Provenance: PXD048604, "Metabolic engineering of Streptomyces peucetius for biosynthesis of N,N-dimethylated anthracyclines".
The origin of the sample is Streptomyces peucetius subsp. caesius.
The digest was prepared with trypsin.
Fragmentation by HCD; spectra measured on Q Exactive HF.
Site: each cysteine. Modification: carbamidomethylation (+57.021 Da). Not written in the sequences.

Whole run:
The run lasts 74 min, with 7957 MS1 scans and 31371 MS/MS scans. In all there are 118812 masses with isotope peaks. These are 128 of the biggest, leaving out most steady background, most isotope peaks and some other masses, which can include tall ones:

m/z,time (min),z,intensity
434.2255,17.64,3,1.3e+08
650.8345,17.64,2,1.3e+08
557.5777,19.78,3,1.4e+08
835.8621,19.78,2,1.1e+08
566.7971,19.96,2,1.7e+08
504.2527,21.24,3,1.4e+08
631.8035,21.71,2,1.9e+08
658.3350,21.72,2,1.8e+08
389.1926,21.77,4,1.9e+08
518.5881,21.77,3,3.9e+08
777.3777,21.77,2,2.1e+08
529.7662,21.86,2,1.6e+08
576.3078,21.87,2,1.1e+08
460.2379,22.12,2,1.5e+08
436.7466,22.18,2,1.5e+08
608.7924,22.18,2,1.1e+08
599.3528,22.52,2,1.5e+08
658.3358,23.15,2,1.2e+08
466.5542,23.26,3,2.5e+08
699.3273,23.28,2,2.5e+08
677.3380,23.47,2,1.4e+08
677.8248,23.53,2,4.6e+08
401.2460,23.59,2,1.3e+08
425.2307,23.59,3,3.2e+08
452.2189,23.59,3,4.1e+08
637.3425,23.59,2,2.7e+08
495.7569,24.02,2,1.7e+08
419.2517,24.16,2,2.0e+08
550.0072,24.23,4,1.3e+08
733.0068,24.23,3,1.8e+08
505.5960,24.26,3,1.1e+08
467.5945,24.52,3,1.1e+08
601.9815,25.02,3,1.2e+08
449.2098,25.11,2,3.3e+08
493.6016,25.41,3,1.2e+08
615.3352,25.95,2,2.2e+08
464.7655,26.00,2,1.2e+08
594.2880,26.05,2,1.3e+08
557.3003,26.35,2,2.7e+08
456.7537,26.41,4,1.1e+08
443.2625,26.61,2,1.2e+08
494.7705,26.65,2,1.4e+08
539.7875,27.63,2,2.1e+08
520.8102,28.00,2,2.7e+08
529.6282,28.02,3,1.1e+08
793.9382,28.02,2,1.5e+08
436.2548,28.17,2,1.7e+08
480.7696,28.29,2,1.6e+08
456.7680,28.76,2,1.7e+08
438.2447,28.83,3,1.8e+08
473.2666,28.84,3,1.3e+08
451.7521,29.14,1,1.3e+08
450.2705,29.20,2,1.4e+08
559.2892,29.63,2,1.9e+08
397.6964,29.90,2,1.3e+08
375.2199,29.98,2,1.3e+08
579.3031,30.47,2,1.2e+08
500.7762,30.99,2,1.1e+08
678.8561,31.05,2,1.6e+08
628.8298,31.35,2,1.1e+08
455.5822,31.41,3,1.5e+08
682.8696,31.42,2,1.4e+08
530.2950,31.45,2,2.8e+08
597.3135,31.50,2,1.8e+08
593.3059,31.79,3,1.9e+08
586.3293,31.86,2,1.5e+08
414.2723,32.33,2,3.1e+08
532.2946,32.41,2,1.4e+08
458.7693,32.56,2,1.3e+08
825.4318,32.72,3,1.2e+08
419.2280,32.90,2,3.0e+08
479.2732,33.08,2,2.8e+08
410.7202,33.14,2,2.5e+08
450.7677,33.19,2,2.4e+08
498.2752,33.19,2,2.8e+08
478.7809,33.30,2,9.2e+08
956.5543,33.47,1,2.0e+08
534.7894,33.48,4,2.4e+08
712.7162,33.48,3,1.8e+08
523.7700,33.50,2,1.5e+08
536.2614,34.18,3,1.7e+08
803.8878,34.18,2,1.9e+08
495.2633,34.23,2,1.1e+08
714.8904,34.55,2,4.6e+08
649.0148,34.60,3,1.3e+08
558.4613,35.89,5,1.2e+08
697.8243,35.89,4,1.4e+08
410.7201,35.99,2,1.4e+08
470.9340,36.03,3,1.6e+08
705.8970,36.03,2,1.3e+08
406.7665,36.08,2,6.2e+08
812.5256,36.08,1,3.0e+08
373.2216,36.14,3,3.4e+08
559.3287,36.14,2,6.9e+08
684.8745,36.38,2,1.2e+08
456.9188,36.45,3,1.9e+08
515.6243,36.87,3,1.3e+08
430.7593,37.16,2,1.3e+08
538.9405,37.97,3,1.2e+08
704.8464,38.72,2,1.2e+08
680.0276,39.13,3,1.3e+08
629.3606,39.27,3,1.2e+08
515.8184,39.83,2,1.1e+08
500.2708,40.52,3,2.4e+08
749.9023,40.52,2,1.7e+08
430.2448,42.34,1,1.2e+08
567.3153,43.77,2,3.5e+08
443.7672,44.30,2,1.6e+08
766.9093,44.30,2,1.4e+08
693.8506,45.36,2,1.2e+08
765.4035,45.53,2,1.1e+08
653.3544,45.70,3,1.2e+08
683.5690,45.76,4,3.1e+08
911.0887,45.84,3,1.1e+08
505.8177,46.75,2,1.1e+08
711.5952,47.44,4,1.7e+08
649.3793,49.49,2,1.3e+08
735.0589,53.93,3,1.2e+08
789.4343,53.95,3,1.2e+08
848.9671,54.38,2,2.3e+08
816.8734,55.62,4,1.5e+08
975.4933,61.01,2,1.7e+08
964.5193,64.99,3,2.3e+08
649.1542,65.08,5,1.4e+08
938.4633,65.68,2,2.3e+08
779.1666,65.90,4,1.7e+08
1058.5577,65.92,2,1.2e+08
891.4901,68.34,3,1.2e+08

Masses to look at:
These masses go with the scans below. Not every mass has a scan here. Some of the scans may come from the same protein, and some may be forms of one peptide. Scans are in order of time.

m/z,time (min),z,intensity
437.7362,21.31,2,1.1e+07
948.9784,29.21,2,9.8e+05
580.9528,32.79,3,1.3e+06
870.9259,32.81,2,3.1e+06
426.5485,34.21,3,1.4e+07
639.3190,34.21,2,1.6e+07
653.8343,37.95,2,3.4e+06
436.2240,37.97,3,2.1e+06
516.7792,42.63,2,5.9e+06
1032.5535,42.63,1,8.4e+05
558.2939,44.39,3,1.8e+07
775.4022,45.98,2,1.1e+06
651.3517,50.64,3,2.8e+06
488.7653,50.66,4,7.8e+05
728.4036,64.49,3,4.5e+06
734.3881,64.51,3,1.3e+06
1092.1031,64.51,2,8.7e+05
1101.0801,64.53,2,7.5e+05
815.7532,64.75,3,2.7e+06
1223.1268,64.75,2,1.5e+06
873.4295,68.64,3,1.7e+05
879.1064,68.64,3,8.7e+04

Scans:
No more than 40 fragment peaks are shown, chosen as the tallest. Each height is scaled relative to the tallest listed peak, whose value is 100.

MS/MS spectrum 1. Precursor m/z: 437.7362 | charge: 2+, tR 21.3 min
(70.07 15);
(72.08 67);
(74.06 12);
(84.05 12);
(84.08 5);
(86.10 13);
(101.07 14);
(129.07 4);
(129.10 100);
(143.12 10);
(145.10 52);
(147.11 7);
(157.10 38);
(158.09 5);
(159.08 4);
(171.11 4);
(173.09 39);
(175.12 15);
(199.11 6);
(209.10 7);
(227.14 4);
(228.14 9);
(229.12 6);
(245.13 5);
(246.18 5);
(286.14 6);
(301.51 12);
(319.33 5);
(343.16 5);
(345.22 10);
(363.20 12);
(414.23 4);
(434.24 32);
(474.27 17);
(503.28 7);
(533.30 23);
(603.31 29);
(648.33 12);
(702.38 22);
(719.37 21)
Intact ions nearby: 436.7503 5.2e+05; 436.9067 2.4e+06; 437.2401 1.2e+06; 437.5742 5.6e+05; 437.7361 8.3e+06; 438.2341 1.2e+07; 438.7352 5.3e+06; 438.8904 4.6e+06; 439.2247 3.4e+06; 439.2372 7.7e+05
Peak identities: y(1) at 175.12, y(3) at 345.22, y(4) at 474.27, y(5) at 603.31, y(6) at 702.38, b(2) at 173.09, y(1)-17 at 158.09, a(1) at 74.06, a(2) at 145.10, imm V at 72.08, imm E-18 at 84.05
Hits:
- TAVEEAVR (firm)

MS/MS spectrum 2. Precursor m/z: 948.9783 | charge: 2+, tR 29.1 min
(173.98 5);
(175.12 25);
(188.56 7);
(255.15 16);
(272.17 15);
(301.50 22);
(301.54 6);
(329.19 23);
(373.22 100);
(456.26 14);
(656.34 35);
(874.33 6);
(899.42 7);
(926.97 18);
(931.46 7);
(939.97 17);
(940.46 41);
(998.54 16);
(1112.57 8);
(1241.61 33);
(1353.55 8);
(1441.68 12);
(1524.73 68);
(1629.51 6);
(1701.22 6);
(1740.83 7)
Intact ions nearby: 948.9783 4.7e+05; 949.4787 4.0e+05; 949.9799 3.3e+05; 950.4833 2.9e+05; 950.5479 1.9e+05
Peak identities: y(1) at 175.12, y(2) at 272.17, y(3) at 373.22, y(6) at 656.34, y(8) at 899.42, y(14) at 1441.68, y(17) at 1740.83, b(4) at 456.26, b(11) at 1112.57, b(12) at 1241.61, b(15) at 1524.73, y(2)-17 at 255.15, prec-18^2 at 939.97, prec-17^2 at 940.46
Hits:
- RAVELGGSVENEPADTPR (good)

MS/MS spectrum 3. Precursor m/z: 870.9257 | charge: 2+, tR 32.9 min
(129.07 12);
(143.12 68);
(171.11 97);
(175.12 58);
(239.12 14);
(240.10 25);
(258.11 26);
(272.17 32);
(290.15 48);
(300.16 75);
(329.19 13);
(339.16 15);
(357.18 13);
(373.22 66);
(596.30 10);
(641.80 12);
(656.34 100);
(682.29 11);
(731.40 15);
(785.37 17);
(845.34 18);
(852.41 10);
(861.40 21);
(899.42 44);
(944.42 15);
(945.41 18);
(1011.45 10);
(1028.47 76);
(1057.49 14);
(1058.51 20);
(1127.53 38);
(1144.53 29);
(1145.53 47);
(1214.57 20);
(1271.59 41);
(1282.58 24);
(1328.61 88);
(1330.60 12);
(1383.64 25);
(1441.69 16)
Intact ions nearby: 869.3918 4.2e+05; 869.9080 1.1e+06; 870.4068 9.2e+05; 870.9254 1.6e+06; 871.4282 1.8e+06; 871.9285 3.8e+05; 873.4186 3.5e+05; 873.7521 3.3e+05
Compared with scan 2, the neutral mass is about 156.11 Da lighter. The peaks in common include scan 2's y(1), y(2), y(3), y(6), y(8) and y(14). Moved by the same mass: scan 2's b(4) to 300.16 (b(3) here).
Peak identities: y(1) at 175.12, y(2) at 272.17, y(3) at 373.22, y(6) at 656.34, y(7) at 785.37, y(8) at 899.42, y(9) at 1028.47, y(10) at 1127.53, y(11) at 1214.57, y(12) at 1271.59, y(13) at 1328.61, y(14) at 1441.69, b(2) at 171.11, b(3) at 300.16, b(7)-18 at 596.30, a(2) at 143.12, internal ELGG at 357.18
Hits:
- AVELGGSVENEPADTPR (firm)

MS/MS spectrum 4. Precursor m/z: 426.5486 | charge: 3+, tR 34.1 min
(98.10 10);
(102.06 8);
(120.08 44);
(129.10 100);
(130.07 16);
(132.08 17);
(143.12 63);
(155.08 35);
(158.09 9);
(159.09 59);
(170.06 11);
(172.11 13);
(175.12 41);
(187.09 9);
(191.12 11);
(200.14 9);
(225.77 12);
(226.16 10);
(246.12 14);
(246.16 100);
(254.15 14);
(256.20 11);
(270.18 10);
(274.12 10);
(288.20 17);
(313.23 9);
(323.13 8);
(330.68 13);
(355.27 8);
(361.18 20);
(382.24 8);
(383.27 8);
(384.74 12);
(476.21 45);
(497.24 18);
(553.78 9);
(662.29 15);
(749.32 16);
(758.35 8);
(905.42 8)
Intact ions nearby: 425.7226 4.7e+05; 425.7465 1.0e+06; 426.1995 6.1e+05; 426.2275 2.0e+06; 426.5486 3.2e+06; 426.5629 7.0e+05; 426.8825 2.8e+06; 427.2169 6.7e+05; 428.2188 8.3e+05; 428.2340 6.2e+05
Peak identities: y(1) at 175.12, y(2) at 246.16, y(3) at 361.18, y(4) at 476.21, y(5) at 662.29, y(6) at 749.32, y(8) at 905.42, y(1)-17 at 158.09, y(5)-17^2 at 323.13, internal PG at 155.08, internal KP at 226.16, internal SW-28 at 246.12, internal PGV at 254.15, internal SW at 274.12, imm F at 120.08, imm W at 159.09
Hits:
- FKPGVSWDDAR (firm)

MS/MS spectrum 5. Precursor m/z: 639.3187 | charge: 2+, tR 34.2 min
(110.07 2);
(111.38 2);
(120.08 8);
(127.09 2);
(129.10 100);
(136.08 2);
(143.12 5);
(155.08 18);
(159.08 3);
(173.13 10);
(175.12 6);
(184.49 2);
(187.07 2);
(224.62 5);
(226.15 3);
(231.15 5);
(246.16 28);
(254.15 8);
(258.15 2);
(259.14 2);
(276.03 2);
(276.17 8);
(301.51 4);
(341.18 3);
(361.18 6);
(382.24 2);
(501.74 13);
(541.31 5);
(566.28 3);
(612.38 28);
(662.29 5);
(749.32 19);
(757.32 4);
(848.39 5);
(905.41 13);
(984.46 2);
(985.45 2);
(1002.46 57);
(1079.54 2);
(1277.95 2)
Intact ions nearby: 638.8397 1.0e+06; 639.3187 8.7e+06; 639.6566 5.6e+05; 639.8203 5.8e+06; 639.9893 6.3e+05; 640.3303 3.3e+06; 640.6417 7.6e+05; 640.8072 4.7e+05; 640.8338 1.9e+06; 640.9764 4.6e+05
Same neutral mass as scan 4, at another charge and at about the same time. The peaks in common include scan 4's y(1), y(2), y(3), y(5), y(6) and y(8).
Peak identities: y(1) at 175.12, y(2) at 246.16, y(3) at 361.18, y(5) at 662.29, y(6) at 749.32, y(7) at 848.39, y(8) at 905.41, y(9) at 1002.46, y(9)^2 at 501.74, b(2) at 276.17, y(9)-18 at 984.46, y(9)-17 at 985.45, b(2)-17 at 259.14, internal PG-28 at 127.09, internal PG at 155.08, internal DA-28 at 159.08, internal DA at 187.07, internal KP at 226.15, internal PGV at 254.15, internal PGVS at 341.18, internal KPGV at 382.24, imm F at 120.08
Hits:
- FKPGVSWDDAR (firm)

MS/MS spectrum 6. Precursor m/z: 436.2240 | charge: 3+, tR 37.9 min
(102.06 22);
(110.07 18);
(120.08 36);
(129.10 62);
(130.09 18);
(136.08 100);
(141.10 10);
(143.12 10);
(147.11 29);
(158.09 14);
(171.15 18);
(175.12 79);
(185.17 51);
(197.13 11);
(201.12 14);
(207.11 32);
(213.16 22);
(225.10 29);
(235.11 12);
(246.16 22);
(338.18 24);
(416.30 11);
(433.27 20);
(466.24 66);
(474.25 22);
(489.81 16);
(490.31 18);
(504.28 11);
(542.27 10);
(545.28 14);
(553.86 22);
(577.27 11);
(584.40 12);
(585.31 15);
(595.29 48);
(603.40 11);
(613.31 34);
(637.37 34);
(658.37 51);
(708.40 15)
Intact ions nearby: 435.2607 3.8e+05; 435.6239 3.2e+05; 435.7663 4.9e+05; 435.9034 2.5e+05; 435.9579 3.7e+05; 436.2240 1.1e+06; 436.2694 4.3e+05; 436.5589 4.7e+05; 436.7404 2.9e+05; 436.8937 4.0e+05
Peak identities: y(1) at 175.12, y(2) at 246.16, y(4) at 466.24, y(5) at 595.29, b(2) at 225.10, b(3) at 338.18, b(5) at 542.27, b(6) at 613.31, y(1)-17 at 158.09, y(5)-18 at 577.27, a(6) at 585.31, internal YA-28 at 207.11, internal YA at 235.11, imm E at 102.06, imm H at 110.07, imm F at 120.08, imm Y at 136.08
Hits:
- SHLFGAVEGYAR (firm)

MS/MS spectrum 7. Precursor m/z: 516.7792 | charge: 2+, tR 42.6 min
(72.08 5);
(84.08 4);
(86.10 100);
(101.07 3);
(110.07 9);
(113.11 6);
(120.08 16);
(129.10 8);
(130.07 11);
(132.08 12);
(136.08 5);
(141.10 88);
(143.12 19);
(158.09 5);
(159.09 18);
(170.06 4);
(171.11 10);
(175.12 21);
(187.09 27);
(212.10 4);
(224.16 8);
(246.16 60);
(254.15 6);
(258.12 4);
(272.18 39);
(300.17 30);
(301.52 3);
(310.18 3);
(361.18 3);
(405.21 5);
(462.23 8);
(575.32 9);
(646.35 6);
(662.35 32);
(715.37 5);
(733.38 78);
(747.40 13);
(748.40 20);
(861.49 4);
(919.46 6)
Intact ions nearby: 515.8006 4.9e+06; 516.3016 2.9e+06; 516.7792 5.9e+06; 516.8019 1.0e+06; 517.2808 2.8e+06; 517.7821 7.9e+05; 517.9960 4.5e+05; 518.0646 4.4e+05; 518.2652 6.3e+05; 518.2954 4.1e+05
Peak identities: y(1) at 175.12, y(2) at 246.16, y(3) at 361.18, y(4) at 462.23, y(5) at 575.32, y(6) at 662.35, y(7) at 733.38, y(8) at 919.46, b(2) at 300.17, y(1)-17 at 158.09, y(7)-18 at 715.37, a(2) at 272.18, internal WA at 258.12, imm L/I at 86.10, imm W at 159.09
Hits:
- LWASLTDAR (firm)

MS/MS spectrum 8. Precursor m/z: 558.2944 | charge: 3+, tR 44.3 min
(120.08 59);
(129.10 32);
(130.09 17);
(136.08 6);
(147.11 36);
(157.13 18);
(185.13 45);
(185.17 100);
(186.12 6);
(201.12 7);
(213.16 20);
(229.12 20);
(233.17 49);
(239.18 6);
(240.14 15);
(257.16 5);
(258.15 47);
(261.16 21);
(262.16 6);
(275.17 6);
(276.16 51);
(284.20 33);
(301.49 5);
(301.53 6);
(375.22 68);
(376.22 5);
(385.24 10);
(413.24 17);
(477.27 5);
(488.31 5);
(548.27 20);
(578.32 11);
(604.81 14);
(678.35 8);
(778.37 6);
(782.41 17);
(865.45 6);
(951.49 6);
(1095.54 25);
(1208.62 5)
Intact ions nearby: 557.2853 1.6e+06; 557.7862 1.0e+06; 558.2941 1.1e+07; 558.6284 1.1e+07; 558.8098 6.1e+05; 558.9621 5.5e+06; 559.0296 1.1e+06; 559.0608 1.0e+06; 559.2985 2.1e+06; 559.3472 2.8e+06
Peak identities: none made
Hits: no confident match

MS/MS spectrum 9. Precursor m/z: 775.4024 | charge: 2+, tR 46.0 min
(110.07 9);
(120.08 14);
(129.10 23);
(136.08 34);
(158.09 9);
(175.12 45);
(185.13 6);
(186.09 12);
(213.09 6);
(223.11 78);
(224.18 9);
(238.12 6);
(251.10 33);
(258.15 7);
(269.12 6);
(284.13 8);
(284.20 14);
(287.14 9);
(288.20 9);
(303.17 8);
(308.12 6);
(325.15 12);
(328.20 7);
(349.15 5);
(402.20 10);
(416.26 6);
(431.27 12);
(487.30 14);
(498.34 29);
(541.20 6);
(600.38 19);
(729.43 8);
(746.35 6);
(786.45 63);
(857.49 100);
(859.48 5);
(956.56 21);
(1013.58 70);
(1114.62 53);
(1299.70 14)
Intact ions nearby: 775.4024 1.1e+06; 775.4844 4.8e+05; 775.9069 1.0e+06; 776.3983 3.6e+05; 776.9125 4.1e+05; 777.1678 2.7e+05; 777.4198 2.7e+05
Peak identities: y(1) at 175.12, y(2) at 288.20, y(3) at 416.26, y(4) at 487.30, y(5) at 600.38, y(6) at 729.43, y(7) at 786.45, y(8) at 857.49, y(9) at 956.56, y(10) at 1013.58, y(11) at 1114.62, y(13) at 1299.70, b(2) at 251.10, b(3) at 308.12, y(1)-17 at 158.09, b(8)-18 at 746.35, a(2) at 223.11, internal LA at 185.13, internal GQ at 186.09, internal TGV at 258.15, internal GQT-18 at 269.12, internal GQT at 287.14, internal YGQ at 349.15, imm Y at 136.08
Hits:
- SYGQTGVAGELAQLR (firm)

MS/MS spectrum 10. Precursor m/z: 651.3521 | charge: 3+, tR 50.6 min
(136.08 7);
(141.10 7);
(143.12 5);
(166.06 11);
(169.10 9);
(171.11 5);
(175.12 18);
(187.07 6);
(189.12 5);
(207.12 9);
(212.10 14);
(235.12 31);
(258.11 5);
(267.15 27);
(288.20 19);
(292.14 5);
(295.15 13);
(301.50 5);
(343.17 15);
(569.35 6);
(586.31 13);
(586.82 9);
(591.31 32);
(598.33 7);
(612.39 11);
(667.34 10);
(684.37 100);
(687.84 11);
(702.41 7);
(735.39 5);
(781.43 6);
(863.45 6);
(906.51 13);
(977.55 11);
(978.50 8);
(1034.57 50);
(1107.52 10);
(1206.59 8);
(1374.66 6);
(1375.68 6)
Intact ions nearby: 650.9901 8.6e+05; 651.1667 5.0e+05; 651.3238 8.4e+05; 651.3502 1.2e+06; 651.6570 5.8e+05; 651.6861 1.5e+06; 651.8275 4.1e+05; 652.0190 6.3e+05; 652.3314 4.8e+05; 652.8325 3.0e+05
Peak identities: y(1) at 175.12, y(2) at 288.20, y(8) at 906.51, y(9) at 977.55, y(10) at 1034.57, b(3) at 343.17, b(6) at 684.37, b(6)-17 at 667.34, internal AD at 187.07, internal PH-28 at 207.12, internal PH at 235.12, internal PHG at 292.14
Hits:
- RADLLDPHGAGFSVVELR (firm)

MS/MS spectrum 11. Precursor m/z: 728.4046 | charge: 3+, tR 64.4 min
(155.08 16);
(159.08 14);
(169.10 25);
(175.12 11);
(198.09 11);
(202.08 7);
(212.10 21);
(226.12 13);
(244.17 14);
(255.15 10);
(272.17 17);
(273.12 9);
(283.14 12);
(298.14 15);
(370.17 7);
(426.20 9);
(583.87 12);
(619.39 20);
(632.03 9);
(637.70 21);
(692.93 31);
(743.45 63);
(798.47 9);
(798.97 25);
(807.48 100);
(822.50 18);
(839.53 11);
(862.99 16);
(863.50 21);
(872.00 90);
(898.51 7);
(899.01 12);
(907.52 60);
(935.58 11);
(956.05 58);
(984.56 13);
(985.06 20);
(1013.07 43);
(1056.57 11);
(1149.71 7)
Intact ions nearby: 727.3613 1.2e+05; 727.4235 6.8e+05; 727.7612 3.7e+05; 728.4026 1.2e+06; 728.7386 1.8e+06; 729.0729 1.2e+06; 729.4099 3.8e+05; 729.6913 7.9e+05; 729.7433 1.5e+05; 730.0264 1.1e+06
Peak identities: y(1) at 175.12, y(2) at 272.17, y(7) at 839.53, y(10)^2 at 583.87, y(11)^2 at 619.39, y(12)^2 at 692.93, y(13)^2 at 743.45, y(14)^2 at 807.48, y(15)^2 at 872.00, y(16)^2 at 907.52, y(17)^2 at 956.05, y(18)^2 at 984.56, y(19)^2 at 1013.07, y(20)^2 at 1056.57, b(2) at 159.08, b(4) at 273.12, b(5) at 370.17, y(2)-17 at 255.15, y(7)-17 at 822.50, y(8)-17 at 935.58, y(10)-17 at 1149.71, y(14)-18^2 at 798.47, y(14)-17^2 at 798.97, y(15)-18^2 at 862.99, y(16)-18^2 at 898.51, y(16)-17^2 at 899.01, b(3)-18 at 198.09, internal GP at 155.08, internal PA at 169.10, internal SGG at 202.08, internal GGP at 212.10, internal GPA at 226.12, internal GGPA at 283.14, internal PAE at 298.14, internal PAEQ at 426.20, y(15)-18^2 M+1 at 863.50, y(18)^2 M+1 at 985.06
Hits:
- ASGGPAEQTFATLIGLQLRPR (firm)

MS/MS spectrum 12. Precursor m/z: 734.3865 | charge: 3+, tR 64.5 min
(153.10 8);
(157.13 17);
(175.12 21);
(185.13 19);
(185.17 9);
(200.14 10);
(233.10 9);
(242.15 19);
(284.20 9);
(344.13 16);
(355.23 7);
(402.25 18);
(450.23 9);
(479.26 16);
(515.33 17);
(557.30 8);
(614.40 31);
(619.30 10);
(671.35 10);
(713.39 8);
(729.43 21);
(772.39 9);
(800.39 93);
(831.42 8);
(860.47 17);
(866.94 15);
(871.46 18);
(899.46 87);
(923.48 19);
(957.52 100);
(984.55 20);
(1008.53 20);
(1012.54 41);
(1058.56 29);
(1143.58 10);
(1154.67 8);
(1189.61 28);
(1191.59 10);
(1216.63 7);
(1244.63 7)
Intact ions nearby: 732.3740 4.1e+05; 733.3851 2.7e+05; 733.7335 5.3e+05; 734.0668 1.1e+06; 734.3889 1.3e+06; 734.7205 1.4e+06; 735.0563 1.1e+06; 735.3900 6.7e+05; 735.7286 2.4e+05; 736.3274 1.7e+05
Peak identities: y(1) at 175.12, y(4) at 402.25, y(5) at 515.33, y(6) at 614.40, y(7) at 729.43, y(8) at 860.47, y(9) at 957.52, y(9)^2 at 479.26, y(10) at 1058.56, y(11) at 1189.61, b(5) at 557.30, b(7) at 671.35, b(8) at 800.39, b(9) at 899.46, b(9)^2 at 450.23, b(10) at 1012.54, b(11) at 1143.58, b(12) at 1244.63, a(8) at 772.39, a(9) at 871.46, a(10) at 984.55, a(12) at 1216.63, internal MT at 233.10, internal LGL at 284.20, internal PMD at 344.13
Hits:
- RVETAGGEVIMTPMDVLGLGR (firm)

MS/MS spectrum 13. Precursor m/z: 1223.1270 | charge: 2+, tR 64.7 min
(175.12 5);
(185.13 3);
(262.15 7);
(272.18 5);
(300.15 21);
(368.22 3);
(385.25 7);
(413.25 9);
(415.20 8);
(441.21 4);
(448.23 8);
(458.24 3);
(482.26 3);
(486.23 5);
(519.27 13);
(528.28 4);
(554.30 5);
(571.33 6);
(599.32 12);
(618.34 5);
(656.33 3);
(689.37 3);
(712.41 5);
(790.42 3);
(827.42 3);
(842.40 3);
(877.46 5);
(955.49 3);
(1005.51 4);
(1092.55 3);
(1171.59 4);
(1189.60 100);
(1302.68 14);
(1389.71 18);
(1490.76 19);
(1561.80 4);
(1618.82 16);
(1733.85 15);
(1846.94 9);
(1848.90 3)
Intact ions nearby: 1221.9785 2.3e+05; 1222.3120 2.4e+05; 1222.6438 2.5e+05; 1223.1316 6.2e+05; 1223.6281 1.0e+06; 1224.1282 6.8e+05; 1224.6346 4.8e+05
Peak identities: y(1) at 175.12, y(2) at 262.15, y(3) at 448.23, y(4) at 519.27, y(5) at 618.34, y(6) at 689.37, y(7) at 790.42, y(8) at 877.46, y(10) at 1005.51, y(11) at 1092.55, y(12) at 1189.60, y(13) at 1302.68, y(14) at 1389.71, y(15) at 1490.76, y(16) at 1561.80, y(17) at 1618.82, y(18) at 1733.85, y(19) at 1846.94, b(2) at 185.13, b(3) at 300.15, b(5) at 599.32, b(6) at 712.41, b(9) at 955.49, y(12)-18 at 1171.59, a(5) at 571.33, internal DLW at 415.20, internal ADLW at 486.23, internal DLWL at 528.28
Hits:
- LADLWLDGATSLPSGASTAVAWSR (firm)

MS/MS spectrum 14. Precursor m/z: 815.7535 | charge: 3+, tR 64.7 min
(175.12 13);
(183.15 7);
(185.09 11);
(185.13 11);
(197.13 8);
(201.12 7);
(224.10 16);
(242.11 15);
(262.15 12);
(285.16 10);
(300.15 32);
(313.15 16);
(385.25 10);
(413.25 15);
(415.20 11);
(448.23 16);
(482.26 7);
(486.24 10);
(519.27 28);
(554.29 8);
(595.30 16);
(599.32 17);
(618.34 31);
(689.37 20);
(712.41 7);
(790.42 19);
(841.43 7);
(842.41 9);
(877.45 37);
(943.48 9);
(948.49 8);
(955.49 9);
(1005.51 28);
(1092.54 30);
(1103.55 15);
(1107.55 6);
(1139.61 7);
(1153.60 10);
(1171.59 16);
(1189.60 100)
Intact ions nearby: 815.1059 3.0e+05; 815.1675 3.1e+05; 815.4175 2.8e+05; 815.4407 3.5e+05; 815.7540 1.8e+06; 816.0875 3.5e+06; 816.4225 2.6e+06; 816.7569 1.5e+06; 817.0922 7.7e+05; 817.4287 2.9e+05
The same neutral mass as scan 13, in a different charge state and at about the same time. Recurring here: scan 13's y(4), y(5), y(6), y(7), y(8), y(10), y(11) and y(12).
Peak identities: y(1) at 175.12, y(2) at 262.15, y(3) at 448.23, y(4) at 519.27, y(5) at 618.34, y(6) at 689.37, y(7) at 790.42, y(8) at 877.45, y(9) at 948.49, y(10) at 1005.51, y(11) at 1092.54, y(12) at 1189.60, y(12)^2 at 595.30, b(2) at 185.13, b(3) at 300.15, b(5) at 599.32, b(6) at 712.41, b(9) at 955.49, y(12)-18 at 1171.59, internal PS at 185.09, internal SL at 201.12, internal PSG-18 at 224.10, internal PSG at 242.11, internal PSGA at 313.15, internal DLW at 415.20, internal ADLW at 486.24
Hits:
- LADLWLDGATSLPSGASTAVAWSR (firm)

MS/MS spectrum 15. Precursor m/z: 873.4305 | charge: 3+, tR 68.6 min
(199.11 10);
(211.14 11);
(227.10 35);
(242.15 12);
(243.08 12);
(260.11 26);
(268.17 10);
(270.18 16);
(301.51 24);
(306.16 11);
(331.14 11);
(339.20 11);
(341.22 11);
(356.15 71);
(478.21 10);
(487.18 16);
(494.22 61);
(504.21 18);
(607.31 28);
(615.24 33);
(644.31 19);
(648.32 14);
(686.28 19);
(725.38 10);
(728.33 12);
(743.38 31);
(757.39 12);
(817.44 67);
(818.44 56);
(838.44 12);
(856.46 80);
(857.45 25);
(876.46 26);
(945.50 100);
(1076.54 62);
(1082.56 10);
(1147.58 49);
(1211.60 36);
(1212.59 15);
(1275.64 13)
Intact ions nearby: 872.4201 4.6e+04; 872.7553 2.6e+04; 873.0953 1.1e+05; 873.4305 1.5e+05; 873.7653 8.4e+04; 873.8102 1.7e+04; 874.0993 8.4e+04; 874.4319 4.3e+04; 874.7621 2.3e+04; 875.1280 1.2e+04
Peak identities: y(2) at 306.16, y(4) at 494.22, y(5) at 607.31, y(7) at 817.44, y(9) at 945.50, y(10) at 1076.54, y(11) at 1147.58, y(12) at 1275.64, b(3) at 270.18, b(4) at 341.22, b(7) at 644.31, b(8) at 743.38, b(9) at 856.46, b(11) at 1082.56, b(12) at 1211.60, b(9)-18 at 838.44, internal PE-28 at 199.11, internal LP at 211.14, internal PE at 227.10, internal GLA at 242.15, internal MQ at 260.11, internal GPL at 268.17, internal MQA at 331.14, internal AGPL at 339.20, internal PEE at 356.15, internal PEEMQ at 615.24, internal PEEMQA at 686.28
Hits:
- VGLAMGDVLPEEMQAMAGPLIGMMR at M+1 (firm)

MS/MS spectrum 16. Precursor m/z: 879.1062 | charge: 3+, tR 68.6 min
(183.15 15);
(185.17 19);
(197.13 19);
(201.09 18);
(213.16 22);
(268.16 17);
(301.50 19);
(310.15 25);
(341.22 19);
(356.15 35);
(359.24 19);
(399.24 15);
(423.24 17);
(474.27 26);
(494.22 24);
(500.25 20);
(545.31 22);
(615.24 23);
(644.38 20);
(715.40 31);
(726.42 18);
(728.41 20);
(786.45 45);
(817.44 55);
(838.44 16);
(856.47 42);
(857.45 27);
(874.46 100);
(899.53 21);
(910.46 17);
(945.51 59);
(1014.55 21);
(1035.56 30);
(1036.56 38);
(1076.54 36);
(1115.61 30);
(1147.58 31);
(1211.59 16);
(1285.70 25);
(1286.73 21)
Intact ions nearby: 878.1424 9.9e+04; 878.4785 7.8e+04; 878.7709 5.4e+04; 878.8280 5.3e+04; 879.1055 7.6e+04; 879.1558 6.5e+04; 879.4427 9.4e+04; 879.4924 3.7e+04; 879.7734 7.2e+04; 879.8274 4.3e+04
Peak identities: y(4) at 494.22, y(7) at 817.44, y(8) at 874.46, y(9) at 945.51, y(10) at 1076.54, y(11) at 1147.58, b(4) at 341.22, b(9) at 856.47, b(12) at 1211.59, y(8)-17 at 857.45, b(9)-18 at 838.44, internal GPL at 268.16, internal PEE at 356.15
Hits:
- VGLAMGDVLPEEM[+15.9949]QAMAGPLIGMMR at M+2 (good)

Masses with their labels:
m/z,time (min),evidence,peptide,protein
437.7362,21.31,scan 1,TAVEEAVR,Zinc-dependent metalloprotease (A0ABY6IC29)
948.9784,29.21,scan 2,RAVELGGSVENEPADTPR,dnrV
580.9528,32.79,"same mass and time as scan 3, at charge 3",AVELGGSVENEPADTPR,dnrV
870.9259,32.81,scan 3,AVELGGSVENEPADTPR,dnrV
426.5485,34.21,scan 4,FKPGVSWDDAR,-
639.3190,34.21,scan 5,FKPGVSWDDAR,-
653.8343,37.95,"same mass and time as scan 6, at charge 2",SHLFGAVEGYAR,Zinc-dependent metalloprotease (A0ABY6IC29)
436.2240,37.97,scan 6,SHLFGAVEGYAR,Zinc-dependent metalloprotease (A0ABY6IC29)
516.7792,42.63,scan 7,LWASLTDAR,Zinc-dependent metalloprotease (A0ABY6IC29)
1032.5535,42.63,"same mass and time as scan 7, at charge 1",LWASLTDAR,Zinc-dependent metalloprotease (A0ABY6IC29)
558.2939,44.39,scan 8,unknown,-
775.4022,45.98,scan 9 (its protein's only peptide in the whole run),SYGQTGVAGELAQLR,Secreted protein (A0ABY6IHJ2) (rests on one peptide)
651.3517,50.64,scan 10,RADLLDPHGAGFSVVELR,dnrV
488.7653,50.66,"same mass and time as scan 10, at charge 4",RADLLDPHGAGFSVVELR,dnrV
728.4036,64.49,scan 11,ASGGPAEQTFATLIGLQLRPR,Zinc-dependent metalloprotease (A0ABY6IC29)
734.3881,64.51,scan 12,RVETAGGEVIMTPMDVLGLGR,dnrV
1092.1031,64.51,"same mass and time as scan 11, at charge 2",ASGGPAEQTFATLIGLQLRPR,Zinc-dependent metalloprotease (A0ABY6IC29)
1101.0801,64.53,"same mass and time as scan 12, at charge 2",RVETAGGEVIMTPMDVLGLGR,dnrV
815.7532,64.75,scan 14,LADLWLDGATSLPSGASTAVAWSR,Zinc-dependent metalloprotease (A0ABY6IC29)
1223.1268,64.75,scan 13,LADLWLDGATSLPSGASTAVAWSR,Zinc-dependent metalloprotease (A0ABY6IC29)
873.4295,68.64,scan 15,VGLAMGDVLPEEMQAMAGPLIGMMR at M+1,Zinc-dependent metalloprotease (A0ABY6IC29)
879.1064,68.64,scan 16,VGLAMGDVLPEEM[+15.9949]QAMAGPLIGMMR at M+2,Zinc-dependent metalloprotease (A0ABY6IC29)

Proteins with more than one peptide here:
- Scans 1, 6, 7, 11, 13, 14, 15 and 16: 6 peptides of Zinc-dependent metalloprotease (OGH68_24310, A0ABY6IC29). These scans cover residues 113-144, 166-190, 272-283, 369-389 and 397-405 of its 484 residues.
- Scans 2, 3, 10 and 12: 4 peptides of Anthracycline biosynthesis protein DnrV (dnrV, Q9ZAU2). These scans cover residues 99-119, 227-244 and 247-264 of its 275 residues.